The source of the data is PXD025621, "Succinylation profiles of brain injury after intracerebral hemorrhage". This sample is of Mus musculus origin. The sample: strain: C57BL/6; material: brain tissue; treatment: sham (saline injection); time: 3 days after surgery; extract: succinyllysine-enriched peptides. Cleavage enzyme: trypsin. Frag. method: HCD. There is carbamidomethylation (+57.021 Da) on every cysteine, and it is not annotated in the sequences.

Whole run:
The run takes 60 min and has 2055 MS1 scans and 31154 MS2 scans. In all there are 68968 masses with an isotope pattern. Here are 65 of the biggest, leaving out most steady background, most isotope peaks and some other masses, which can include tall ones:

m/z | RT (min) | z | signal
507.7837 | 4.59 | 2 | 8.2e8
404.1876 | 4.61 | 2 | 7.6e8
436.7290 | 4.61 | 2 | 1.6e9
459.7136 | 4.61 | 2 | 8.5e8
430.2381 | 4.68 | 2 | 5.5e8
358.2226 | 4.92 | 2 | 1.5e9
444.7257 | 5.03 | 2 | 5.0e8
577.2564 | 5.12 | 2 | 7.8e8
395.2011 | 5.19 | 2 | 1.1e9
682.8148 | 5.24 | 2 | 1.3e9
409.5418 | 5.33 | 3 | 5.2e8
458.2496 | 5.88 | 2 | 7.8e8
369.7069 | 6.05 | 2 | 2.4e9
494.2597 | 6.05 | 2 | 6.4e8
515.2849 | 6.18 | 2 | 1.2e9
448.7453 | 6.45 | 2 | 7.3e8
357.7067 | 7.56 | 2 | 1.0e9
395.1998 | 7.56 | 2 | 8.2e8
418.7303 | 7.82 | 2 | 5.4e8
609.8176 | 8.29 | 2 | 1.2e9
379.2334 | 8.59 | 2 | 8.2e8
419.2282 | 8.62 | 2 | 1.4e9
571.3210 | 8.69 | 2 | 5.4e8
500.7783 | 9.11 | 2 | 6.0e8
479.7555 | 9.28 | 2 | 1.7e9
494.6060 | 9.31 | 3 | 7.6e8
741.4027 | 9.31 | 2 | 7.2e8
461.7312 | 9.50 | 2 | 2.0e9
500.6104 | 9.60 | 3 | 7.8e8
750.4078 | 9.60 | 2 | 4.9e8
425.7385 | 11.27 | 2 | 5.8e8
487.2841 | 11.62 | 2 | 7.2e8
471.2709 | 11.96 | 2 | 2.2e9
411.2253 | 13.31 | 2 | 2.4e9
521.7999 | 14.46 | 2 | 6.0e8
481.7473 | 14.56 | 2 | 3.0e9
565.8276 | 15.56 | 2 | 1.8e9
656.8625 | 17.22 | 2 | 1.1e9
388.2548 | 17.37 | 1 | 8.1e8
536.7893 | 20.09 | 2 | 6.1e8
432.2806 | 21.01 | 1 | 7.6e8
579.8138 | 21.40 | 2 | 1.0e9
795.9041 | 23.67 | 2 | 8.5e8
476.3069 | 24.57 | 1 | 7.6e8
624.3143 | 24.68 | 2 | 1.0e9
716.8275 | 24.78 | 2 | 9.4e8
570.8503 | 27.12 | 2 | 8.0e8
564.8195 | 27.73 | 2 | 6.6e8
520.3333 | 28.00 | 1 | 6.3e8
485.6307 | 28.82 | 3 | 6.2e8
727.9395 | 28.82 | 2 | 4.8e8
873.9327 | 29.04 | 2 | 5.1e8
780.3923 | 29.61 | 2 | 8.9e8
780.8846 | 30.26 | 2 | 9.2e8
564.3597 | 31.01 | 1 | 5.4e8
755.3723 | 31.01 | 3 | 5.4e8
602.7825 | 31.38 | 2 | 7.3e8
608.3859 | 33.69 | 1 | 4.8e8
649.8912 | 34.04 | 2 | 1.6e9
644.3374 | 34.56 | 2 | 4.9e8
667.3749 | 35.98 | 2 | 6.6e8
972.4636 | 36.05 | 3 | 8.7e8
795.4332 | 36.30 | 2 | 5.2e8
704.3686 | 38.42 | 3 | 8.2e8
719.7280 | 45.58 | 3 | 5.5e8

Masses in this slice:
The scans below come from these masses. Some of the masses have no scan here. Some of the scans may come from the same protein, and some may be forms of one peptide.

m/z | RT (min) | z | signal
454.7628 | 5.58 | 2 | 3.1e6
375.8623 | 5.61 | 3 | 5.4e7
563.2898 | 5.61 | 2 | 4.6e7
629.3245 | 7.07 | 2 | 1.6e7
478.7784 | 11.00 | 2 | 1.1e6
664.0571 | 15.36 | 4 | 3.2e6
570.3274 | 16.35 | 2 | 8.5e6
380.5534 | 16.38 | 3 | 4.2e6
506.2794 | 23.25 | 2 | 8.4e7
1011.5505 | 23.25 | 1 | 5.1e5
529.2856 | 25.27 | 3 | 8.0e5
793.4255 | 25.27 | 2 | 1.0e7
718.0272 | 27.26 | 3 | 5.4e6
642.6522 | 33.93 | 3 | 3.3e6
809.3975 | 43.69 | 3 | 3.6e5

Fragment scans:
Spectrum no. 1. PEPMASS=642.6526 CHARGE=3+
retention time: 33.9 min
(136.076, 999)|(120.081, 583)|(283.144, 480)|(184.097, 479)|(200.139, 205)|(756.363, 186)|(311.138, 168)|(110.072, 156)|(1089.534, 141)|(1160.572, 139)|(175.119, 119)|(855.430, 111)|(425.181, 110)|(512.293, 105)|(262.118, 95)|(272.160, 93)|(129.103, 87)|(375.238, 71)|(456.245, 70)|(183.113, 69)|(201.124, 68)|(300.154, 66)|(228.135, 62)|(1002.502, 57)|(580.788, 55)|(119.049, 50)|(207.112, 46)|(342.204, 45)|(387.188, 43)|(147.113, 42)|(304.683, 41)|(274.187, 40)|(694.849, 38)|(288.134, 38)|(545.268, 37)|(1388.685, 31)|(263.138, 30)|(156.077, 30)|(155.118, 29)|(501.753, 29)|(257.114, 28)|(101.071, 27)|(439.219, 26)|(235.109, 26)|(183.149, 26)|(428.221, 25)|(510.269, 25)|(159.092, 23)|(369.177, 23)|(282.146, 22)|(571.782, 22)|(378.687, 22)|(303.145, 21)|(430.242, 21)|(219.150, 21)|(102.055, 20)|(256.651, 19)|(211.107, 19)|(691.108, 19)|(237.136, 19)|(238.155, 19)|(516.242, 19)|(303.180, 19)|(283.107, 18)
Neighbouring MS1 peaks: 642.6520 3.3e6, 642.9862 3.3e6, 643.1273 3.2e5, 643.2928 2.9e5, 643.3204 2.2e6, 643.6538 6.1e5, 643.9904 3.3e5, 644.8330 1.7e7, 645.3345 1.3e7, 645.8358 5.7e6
Putative peptide: YFNIK(succ)ASFVDEHTVR, 0.99
Explained peaks: 102.055 immonium E; 110.072 immonium H; 120.081 immonium F; 136.076 immonium Y; 175.119 y1; 183.113 int TV-H2O; 200.139 int NI-CO; 201.124 int TV; 207.112 int SF-CO; 228.135 int NI; 235.109 int SF; 256.651 y4(2+); 262.118 int FN; 272.160 int K(succ)A-CO; 274.187 y2; 283.144 a2; 300.154 int K(succ)A; 311.138 b2; 342.204 int IK(succ); 369.177 int K(succ)AS-H2O; 375.238 y3; 378.687 y6(2+); 387.188 int K(succ)AS; 425.181 b3; 428.221 y7(2+); 456.245 int NIK(succ); 501.753 y8(2+); 512.293 y4; 545.268 y9(2+); 571.782 y10-H2O(2+); 580.788 y10(2+); 694.849 y11(2+); 756.363 y6; 855.430 y7; 1002.502 y8; 1089.534 y9; 1160.572 y10; 1388.685 y11

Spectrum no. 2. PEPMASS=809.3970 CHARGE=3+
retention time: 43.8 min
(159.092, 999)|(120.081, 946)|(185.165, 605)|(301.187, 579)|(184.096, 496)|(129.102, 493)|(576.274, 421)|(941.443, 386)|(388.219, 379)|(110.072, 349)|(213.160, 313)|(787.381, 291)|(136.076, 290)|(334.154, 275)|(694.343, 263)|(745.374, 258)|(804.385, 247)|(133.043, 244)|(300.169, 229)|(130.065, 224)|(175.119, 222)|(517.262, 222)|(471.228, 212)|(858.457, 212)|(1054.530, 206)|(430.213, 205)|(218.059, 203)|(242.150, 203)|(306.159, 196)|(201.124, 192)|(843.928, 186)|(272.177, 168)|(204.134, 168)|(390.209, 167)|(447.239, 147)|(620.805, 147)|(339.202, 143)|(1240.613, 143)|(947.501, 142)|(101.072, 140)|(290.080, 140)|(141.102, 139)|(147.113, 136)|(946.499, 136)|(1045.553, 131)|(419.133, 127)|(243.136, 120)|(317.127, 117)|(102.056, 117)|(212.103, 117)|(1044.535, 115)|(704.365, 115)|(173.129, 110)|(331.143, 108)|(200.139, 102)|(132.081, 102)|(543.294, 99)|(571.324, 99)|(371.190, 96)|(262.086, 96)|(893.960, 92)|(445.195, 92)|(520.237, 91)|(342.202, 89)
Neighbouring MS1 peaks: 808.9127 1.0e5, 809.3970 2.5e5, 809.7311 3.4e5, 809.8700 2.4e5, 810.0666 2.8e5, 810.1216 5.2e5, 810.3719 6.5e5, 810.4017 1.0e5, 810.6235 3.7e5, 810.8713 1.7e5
Putative peptide: GALEYGITSDDIFWLK(succ)ESPGK, 0.99
Explained peaks: 101.072 a2; 102.056 immonium E; 120.081 immonium F; 129.102 y1-H2O; 136.076 immonium Y; 147.113 y1; 159.092 immonium W; 204.134 y2; 242.150 b3; 301.187 y3; 371.190 b4; 388.219 y4; 445.195 int K(succ)ES; 447.239 int IFW; 517.262 y5; 704.365 b7; 745.374 y6; 858.457 y7; 1044.535 y8

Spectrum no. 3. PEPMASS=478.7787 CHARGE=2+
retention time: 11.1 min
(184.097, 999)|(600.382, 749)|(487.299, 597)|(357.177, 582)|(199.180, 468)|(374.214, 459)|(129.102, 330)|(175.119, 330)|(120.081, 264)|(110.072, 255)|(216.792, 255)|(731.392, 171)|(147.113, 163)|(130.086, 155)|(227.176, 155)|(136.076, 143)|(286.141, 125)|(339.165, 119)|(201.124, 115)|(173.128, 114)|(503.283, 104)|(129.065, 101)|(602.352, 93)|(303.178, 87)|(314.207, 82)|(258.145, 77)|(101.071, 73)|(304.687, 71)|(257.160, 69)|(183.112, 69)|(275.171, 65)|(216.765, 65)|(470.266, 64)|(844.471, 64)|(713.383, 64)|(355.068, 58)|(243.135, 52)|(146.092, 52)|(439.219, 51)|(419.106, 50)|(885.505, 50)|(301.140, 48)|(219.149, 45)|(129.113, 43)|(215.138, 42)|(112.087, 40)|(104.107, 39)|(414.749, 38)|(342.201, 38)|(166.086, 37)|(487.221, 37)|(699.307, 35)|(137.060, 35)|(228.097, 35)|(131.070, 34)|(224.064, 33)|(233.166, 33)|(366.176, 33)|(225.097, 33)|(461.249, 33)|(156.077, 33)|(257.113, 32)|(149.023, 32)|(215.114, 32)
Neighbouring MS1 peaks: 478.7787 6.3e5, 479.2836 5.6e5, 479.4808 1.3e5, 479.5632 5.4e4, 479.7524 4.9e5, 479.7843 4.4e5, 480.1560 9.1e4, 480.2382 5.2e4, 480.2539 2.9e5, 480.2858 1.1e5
Putative peptide: AGK(succ)LLAQR, 0.99
Explained peaks: 101.071 a2; 112.087 immonium R-NH3; 129.065 b2; 129.113 immonium R; 175.119 y1; 303.178 y2; 339.165 b3-H2O; 357.177 b3; 374.214 y3; 414.749 y6(2+); 470.266 b4; 487.299 y4; 600.382 y5; 885.505 y7

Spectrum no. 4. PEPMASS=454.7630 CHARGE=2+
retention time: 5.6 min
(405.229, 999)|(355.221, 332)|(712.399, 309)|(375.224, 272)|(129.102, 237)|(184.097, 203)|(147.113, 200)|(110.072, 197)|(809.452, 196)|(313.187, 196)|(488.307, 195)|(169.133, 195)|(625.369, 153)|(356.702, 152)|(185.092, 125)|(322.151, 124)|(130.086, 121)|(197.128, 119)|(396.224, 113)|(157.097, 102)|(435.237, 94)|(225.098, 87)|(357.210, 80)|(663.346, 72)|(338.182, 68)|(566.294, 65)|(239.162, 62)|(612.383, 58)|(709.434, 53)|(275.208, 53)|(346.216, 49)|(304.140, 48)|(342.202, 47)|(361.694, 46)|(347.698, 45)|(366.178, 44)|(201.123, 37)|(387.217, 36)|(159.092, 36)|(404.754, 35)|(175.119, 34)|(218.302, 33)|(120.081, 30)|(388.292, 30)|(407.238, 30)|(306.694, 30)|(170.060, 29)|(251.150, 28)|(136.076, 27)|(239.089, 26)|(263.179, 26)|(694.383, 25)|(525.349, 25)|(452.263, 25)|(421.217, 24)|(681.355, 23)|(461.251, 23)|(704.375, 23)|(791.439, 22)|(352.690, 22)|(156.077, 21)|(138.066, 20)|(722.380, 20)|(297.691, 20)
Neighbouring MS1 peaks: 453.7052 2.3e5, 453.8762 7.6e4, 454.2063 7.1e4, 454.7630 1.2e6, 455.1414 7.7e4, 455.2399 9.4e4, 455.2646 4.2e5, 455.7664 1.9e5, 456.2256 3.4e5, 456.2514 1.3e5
Putative peptide: VPSHIK(succ)K, 0.90
Explained peaks: 110.072 immonium H; 129.102 y1-H2O; 130.086 y1-NH3; 147.113 y1; 157.097 int PS-CO; 169.133 a2; 185.092 int PS; 197.128 b2; 225.098 int SH; 251.150 int HI; 304.140 int PSH-H2O; 313.187 y4(2+); 322.151 int PSH; 338.182 int SHI; 342.202 int IK(succ); 347.698 y5-H2O(2+); 356.702 y5(2+); 357.210 y2-H2O; 375.224 y2; 396.224 y6-H2O(2+); 405.229 y6(2+); 421.217 b4; 435.237 int PSHI; 488.307 y3; 566.294 int SHIK(succ); 625.369 y4; 663.346 int PSHIK(succ); 694.383 y5-H2O; 712.399 y5; 791.439 y6-H2O; 809.452 y6

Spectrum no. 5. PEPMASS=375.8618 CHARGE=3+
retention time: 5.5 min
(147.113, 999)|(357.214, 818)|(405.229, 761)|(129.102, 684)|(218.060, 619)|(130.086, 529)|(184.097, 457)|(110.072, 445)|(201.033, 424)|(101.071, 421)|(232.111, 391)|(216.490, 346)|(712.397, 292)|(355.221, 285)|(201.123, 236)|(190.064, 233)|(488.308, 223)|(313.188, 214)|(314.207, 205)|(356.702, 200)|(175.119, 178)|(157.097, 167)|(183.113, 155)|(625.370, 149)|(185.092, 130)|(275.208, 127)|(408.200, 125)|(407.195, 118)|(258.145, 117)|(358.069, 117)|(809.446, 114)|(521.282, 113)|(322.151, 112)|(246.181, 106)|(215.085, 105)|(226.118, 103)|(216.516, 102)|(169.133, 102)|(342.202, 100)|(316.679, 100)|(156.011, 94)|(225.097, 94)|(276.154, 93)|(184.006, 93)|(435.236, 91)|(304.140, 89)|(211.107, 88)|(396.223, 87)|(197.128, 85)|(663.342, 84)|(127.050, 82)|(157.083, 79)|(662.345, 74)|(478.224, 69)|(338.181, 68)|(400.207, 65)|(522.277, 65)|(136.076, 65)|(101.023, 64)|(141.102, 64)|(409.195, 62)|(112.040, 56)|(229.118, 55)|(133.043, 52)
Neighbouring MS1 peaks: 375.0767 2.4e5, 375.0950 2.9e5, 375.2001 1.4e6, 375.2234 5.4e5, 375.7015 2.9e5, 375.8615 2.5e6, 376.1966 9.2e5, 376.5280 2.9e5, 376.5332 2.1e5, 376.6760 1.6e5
Compared with scan 4, the neutral mass is about 217.05 Da heavier. The two peak together, so the shorter may have broken off the longer in the ion source. Recurring here: that scan's y1, y3, y4, y4(2+), y5, y5(2+), y6 and y6(2+).
Putative peptide: GCVPSHIK(succ)K, 0.99
Explained peaks: 110.072 immonium H; 129.102 y1-H2O; 130.086 y1-NH3; 133.043 immonium C(cam); 147.113 y1; 190.064 a2; 218.060 b2; 304.140 int PSH-H2O; 313.188 y4(2+); 322.151 int PSH; 338.181 int SHI; 356.702 y5(2+); 357.214 y2-H2O; 396.223 y6-H2O(2+); 405.229 y6(2+); 435.236 int PSHI; 488.308 y3; 625.370 y4; 663.342 int PSHIK(succ); 712.397 y5; 809.446 y6

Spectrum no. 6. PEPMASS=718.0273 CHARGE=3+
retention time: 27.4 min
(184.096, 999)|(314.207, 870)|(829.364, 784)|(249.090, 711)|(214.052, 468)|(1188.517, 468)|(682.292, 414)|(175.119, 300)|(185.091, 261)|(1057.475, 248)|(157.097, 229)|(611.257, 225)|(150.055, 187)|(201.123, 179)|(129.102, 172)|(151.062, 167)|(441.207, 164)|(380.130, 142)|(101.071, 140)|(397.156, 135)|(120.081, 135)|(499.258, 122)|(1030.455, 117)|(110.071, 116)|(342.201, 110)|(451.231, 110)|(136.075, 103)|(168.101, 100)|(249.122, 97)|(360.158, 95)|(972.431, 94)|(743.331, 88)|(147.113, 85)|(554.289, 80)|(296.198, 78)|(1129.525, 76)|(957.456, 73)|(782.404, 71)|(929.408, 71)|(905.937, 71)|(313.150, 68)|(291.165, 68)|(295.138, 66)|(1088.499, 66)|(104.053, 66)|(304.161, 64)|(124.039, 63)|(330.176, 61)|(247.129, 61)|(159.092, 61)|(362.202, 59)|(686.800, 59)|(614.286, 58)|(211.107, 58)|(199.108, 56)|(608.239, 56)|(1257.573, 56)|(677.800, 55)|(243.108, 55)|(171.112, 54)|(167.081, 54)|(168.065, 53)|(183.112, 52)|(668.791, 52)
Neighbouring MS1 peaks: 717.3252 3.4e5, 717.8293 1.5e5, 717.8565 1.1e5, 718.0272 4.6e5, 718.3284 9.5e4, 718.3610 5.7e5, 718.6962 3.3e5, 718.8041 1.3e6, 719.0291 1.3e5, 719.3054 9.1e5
Putative peptide: K(succ)LPTNQLQVTWEDHASGK, 0.99
Explained peaks: 101.071 immonium Q; 110.071 immonium H; 129.102 y1-H2O; 147.113 y1; 159.092 immonium W; 201.123 a1; 291.165 y3; 295.138 int PTN-H2O; 313.150 int PTN; 314.207 a2; 342.201 b2; 362.202 y4; 441.207 int PTNQ; 499.258 y5; 554.289 int PTNQL; 614.286 y6; 743.331 y7; 782.404 b6; 905.937 y16(2+); 929.408 y8; 1030.455 y9; 1129.525 y10; 1257.573 y11

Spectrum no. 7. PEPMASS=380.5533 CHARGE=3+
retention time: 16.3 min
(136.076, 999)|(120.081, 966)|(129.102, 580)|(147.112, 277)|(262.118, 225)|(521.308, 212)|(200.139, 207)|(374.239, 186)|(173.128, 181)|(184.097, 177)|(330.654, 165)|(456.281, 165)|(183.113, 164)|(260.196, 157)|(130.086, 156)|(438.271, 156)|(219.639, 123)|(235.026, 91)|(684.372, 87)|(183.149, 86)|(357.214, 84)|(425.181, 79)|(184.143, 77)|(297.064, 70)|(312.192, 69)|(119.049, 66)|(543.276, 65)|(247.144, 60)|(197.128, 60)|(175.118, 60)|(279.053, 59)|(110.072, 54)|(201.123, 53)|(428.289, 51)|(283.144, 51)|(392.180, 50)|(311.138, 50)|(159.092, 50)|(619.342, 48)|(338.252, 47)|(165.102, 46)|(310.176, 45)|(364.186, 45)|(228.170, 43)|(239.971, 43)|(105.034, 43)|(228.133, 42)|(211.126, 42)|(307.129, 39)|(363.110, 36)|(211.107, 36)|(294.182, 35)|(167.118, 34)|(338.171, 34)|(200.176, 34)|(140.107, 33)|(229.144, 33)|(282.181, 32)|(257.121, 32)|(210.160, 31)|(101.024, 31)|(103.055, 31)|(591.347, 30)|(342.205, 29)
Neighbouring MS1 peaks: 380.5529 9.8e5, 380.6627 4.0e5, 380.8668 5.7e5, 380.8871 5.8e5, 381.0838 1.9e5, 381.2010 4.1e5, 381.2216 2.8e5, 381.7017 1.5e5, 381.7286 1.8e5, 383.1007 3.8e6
Putative peptide: KVK(succ)YFNIK, 0.98
Explained peaks: 120.081 immonium F; 129.102 y1-H2O; 130.086 y1-NH3; 136.076 immonium Y; 147.112 y1; 200.139 int NI-CO; 200.176 a2; 210.160 b2-H2O; 219.639 b3-H2O(2+); 228.133 int NI; 228.170 b2; 260.196 y2; 262.118 int FN; 283.144 int YF-CO; 310.176 b4(2+); 311.138 int YF; 357.214 y3-NH3; 364.186 int K(succ)Y-CO; 374.239 y3; 392.180 int K(succ)Y; 425.181 int YFN; 428.289 a3; 438.271 b3-H2O; 456.281 b3; 521.308 y4; 591.347 a4; 619.342 b4; 684.372 y5

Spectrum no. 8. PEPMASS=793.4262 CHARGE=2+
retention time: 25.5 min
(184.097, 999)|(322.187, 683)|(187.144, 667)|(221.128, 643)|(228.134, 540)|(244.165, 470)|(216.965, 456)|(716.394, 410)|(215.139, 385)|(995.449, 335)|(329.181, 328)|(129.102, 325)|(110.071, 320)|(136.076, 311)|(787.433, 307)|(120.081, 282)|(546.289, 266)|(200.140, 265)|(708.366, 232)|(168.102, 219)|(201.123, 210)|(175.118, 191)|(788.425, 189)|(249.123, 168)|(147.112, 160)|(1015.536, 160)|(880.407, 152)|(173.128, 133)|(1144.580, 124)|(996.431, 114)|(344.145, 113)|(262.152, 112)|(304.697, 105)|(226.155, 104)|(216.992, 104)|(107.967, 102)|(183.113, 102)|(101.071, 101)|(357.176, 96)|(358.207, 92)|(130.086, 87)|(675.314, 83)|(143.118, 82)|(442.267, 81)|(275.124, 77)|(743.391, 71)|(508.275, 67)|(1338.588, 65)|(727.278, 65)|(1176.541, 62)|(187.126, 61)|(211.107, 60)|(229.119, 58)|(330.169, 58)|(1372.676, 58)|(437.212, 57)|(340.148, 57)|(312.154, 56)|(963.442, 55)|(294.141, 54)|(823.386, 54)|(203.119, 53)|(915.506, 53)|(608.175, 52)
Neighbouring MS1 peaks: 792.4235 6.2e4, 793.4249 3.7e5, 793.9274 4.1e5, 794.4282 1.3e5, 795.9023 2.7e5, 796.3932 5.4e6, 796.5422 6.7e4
Putative peptide: TLNLEK(succ)AGISTNPK, 0.99
Explained peaks: 129.102 y1-H2O; 130.086 y1-NH3; 147.112 y1; 187.144 a2; 215.139 b2; 226.155 y2-H2O; 244.165 y2; 312.154 b3-NH3; 329.181 b3; 357.176 int NLE; 358.207 y3; 442.267 b4; 508.275 y9(2+); 546.289 y5; 716.394 y7; 787.433 y8; 1015.536 y9; 1144.580 y10

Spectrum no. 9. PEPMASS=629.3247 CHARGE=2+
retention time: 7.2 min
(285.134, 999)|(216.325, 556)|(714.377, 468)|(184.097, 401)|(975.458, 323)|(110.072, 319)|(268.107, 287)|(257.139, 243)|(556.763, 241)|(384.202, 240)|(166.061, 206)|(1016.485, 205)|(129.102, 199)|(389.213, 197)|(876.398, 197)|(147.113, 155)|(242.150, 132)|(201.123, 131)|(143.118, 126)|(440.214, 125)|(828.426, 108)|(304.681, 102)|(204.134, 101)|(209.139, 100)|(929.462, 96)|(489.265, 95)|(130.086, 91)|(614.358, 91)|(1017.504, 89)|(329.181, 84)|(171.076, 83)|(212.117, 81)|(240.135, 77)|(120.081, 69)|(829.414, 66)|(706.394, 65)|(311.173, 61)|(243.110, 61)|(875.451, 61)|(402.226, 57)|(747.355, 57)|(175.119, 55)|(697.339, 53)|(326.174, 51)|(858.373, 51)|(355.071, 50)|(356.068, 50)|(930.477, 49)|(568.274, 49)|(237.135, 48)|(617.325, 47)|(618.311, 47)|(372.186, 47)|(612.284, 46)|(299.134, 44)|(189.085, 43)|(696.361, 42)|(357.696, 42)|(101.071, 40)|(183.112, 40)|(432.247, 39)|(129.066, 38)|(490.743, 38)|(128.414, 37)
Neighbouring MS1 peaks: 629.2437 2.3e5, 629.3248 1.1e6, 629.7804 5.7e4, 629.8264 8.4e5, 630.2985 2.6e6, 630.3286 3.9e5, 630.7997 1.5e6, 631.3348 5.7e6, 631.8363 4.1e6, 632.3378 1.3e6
Putative peptide: AGISTNPK(succ)NQK, 0.99
Explained peaks: 101.071 a2; 129.066 b2; 129.102 y1-H2O; 130.086 y1-NH3; 147.113 y1; 242.150 b3; 311.173 b4-H2O; 329.181 b4; 357.696 y5(2+); 372.186 y3-NH3; 389.213 y3; 440.214 int NPK(succ); 568.274 int PK(succ)NQ; 617.325 y4; 714.377 y5; 828.426 y6; 929.462 y7; 1016.485 y8

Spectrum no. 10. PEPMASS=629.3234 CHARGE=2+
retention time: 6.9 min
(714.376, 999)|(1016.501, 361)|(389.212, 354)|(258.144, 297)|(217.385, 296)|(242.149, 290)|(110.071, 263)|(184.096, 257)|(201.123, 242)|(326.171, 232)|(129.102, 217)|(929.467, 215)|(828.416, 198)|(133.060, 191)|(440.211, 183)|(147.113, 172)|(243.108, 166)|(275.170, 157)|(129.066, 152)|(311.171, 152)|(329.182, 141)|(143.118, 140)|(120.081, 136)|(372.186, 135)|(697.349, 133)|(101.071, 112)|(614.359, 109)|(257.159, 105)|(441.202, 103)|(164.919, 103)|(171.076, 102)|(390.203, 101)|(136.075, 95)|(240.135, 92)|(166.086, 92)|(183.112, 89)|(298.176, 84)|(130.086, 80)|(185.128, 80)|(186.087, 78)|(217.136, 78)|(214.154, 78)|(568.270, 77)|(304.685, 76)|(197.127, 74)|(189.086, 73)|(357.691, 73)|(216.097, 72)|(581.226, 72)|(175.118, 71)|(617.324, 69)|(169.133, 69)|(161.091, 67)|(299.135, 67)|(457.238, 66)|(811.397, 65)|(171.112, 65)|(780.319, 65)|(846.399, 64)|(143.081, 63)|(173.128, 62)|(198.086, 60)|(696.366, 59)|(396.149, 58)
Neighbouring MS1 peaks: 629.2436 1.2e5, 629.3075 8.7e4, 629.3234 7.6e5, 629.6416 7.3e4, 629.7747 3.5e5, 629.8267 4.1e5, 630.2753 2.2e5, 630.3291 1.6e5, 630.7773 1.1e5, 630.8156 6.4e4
Same precursor as scan 9 and at about the same time. Recurring here: that scan's y1, y3, y4, y5, y5(2+), y6, y7 and y8.
Putative peptide: AGISTNPK(succ)NQK, 0.99
Explained peaks: 101.071 a2; 129.066 b2; 129.102 y1-H2O; 130.086 y1-NH3; 143.118 int GI-CO; 147.113 y1; 161.091 int ST-CO; 171.076 int ST-H2O; 171.112 int GI; 173.128 int IS-CO; 183.112 int IS-H2O; 189.086 int ST; 198.086 int TN-H2O; 201.123 int IS; 214.154 a3; 216.097 int TN; 242.149 b3; 243.108 int NQ; 257.159 y2-H2O; 258.144 y2-NH3; 275.170 y2; 298.176 int PK(succ)-CO; 311.171 b4-H2O; 326.171 int PK(succ); 329.182 b4; 357.691 y5(2+); 372.186 y3-NH3; 389.212 y3; 440.211 int NPK(succ); 568.270 int PK(succ)NQ; 617.324 y4; 697.349 y5-NH3; 714.376 y5; 811.397 y6-NH3; 828.416 y6; 929.467 y7; 1016.501 y8

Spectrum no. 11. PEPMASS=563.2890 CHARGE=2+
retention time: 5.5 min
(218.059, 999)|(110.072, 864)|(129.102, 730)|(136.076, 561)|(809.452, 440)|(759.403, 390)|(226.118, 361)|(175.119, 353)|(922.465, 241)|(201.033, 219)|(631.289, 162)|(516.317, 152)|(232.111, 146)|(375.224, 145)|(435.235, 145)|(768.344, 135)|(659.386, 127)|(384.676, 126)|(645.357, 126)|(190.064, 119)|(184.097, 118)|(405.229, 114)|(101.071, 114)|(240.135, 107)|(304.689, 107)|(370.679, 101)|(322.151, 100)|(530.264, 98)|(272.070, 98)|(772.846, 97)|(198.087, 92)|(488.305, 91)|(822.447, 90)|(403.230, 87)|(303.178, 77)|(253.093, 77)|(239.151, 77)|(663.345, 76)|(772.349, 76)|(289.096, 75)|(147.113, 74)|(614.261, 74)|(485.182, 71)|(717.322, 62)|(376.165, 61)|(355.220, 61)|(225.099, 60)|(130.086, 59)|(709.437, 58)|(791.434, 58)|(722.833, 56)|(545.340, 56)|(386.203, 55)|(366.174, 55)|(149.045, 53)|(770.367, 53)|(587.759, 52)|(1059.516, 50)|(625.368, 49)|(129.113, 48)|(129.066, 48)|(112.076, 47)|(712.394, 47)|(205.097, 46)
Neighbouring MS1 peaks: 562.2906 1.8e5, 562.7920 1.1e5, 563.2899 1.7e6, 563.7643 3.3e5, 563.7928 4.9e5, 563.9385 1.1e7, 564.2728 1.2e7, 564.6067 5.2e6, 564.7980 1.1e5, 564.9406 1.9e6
The same neutral mass as scan 5, at another charge and at about the same time. Recurring here: scan 5's b2, y1, y3, y4, y5, y6 and y6(2+).
Putative peptide: GCVPSHIK(succ)K, 0.99
Explained peaks: 110.072 immonium H; 129.102 y1-H2O; 130.086 y1-NH3; 147.113 y1; 190.064 a2; 218.059 b2; 322.151 int PSH; 375.224 y2; 405.229 y6(2+); 435.235 int PSHI; 488.305 y3; 625.368 y4; 663.345 int PSHIK(succ); 712.394 y5; 791.434 y6-H2O; 809.452 y6

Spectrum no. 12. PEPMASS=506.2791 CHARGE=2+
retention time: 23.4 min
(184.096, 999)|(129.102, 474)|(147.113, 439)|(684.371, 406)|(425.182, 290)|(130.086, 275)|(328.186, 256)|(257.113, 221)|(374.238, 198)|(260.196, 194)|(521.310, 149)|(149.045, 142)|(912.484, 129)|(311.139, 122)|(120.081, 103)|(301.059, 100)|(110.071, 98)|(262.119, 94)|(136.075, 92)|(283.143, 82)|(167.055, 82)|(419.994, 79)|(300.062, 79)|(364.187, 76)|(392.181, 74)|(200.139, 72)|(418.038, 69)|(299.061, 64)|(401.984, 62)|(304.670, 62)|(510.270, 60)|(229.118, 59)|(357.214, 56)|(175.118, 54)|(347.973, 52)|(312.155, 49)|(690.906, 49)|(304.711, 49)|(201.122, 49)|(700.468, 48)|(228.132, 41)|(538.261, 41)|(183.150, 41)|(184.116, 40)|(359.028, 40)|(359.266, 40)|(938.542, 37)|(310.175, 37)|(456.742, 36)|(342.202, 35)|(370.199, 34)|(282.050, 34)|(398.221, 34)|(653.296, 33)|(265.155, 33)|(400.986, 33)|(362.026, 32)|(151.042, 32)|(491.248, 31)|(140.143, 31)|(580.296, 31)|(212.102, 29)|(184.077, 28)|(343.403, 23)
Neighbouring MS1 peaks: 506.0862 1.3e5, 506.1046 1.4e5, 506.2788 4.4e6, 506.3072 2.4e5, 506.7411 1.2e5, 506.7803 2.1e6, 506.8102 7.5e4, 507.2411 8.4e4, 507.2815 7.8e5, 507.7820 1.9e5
Against scan 7, this peptide measures about 128.09 Da lighter. The peaks in common include scan 7's y1, y2, y3, y4 and y5. Moved by the same mass: scan 7's b3 to 328.186 (b2 here), b4 to 491.248 (b3 here).
Putative peptide: VK(succ)YFNIK, 0.99
Explained peaks: 120.081 immonium F; 129.102 y1-H2O; 130.086 y1-NH3; 136.075 immonium Y; 147.113 y1; 260.196 y2; 310.175 b2-H2O; 328.186 b2; 357.214 y3-NH3; 374.238 y3; 425.182 int YFN; 456.742 y6(2+); 491.248 b3; 521.310 y4; 653.296 int K(succ)YFN; 684.371 y5; 912.484 y6

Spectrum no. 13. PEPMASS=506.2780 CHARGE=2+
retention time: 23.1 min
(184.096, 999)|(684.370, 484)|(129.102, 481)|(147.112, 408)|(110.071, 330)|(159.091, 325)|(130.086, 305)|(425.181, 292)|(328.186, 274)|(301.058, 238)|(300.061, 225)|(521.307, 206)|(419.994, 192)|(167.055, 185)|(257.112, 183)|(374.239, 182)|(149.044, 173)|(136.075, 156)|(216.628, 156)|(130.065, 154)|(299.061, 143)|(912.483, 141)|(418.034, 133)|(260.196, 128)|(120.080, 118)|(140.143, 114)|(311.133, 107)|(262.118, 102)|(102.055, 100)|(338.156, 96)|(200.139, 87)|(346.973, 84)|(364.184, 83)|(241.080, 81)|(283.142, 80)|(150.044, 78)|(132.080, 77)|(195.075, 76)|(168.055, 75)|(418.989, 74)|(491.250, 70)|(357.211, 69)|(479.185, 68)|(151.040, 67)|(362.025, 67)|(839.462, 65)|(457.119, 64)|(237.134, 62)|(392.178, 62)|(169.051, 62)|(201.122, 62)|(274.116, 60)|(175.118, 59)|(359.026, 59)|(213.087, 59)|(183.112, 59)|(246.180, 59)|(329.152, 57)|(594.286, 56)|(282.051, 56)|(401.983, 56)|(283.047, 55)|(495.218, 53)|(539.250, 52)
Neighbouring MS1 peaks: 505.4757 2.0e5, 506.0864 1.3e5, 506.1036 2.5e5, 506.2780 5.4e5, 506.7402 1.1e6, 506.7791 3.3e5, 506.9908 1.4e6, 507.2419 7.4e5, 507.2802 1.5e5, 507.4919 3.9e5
Same precursor as scan 12 and at about the same time. The peaks in common include that scan's b2, b3, y1, y2, y3, y4, y5 and y6.
Putative peptide: VK(succ)YFNIK, 0.99
Explained peaks: 120.080 immonium F; 129.102 y1-H2O; 130.086 y1-NH3; 136.075 immonium Y; 147.112 y1; 260.196 y2; 328.186 b2; 357.211 y3-NH3; 374.239 y3; 425.181 int YFN; 491.250 b3; 521.307 y4; 539.250 int K(succ)YF; 684.370 y5; 912.483 y6

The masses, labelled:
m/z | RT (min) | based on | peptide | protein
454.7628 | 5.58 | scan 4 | VPSHIK(succ)K | Txnrd2
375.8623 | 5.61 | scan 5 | GCVPSHIK(succ)K | Txnrd2
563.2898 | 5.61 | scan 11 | GCVPSHIK(succ)K | Txnrd2
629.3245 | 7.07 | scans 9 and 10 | AGISTNPK(succ)NQK | Txnrd2
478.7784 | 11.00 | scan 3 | AGK(succ)LLAQR | Txnrd2
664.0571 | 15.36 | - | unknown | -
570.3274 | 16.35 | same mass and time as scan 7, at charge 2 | KVK(succ)YFNIK | Txnrd2
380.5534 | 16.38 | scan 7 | KVK(succ)YFNIK | Txnrd2
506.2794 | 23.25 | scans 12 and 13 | VK(succ)YFNIK | Txnrd2
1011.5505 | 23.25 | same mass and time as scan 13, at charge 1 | VK(succ)YFNIK | Txnrd2
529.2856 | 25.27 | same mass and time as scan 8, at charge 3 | TLNLEK(succ)AGISTNPK | Txnrd2
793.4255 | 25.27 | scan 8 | TLNLEK(succ)AGISTNPK | Txnrd2
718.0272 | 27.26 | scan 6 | K(succ)LPTNQLQVTWEDHASGK | Txnrd2
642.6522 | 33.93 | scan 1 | YFNIK(succ)ASFVDEHTVR | Txnrd2
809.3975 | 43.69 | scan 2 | GALEYGITSDDIFWLK(succ)ESPGK | Txnrd2

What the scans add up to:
- Scans 1, 2, 3, 4, 5, 6, 7, 8, 9, 10, 11, 12 and 13: 10 peptides of Thioredoxin reductase 2, mitochondrial (Txnrd2, Q9JLT4). These scans cover residues 151-168, 200-220, 278-303, 324-340 and 374-381 of its 524 residues.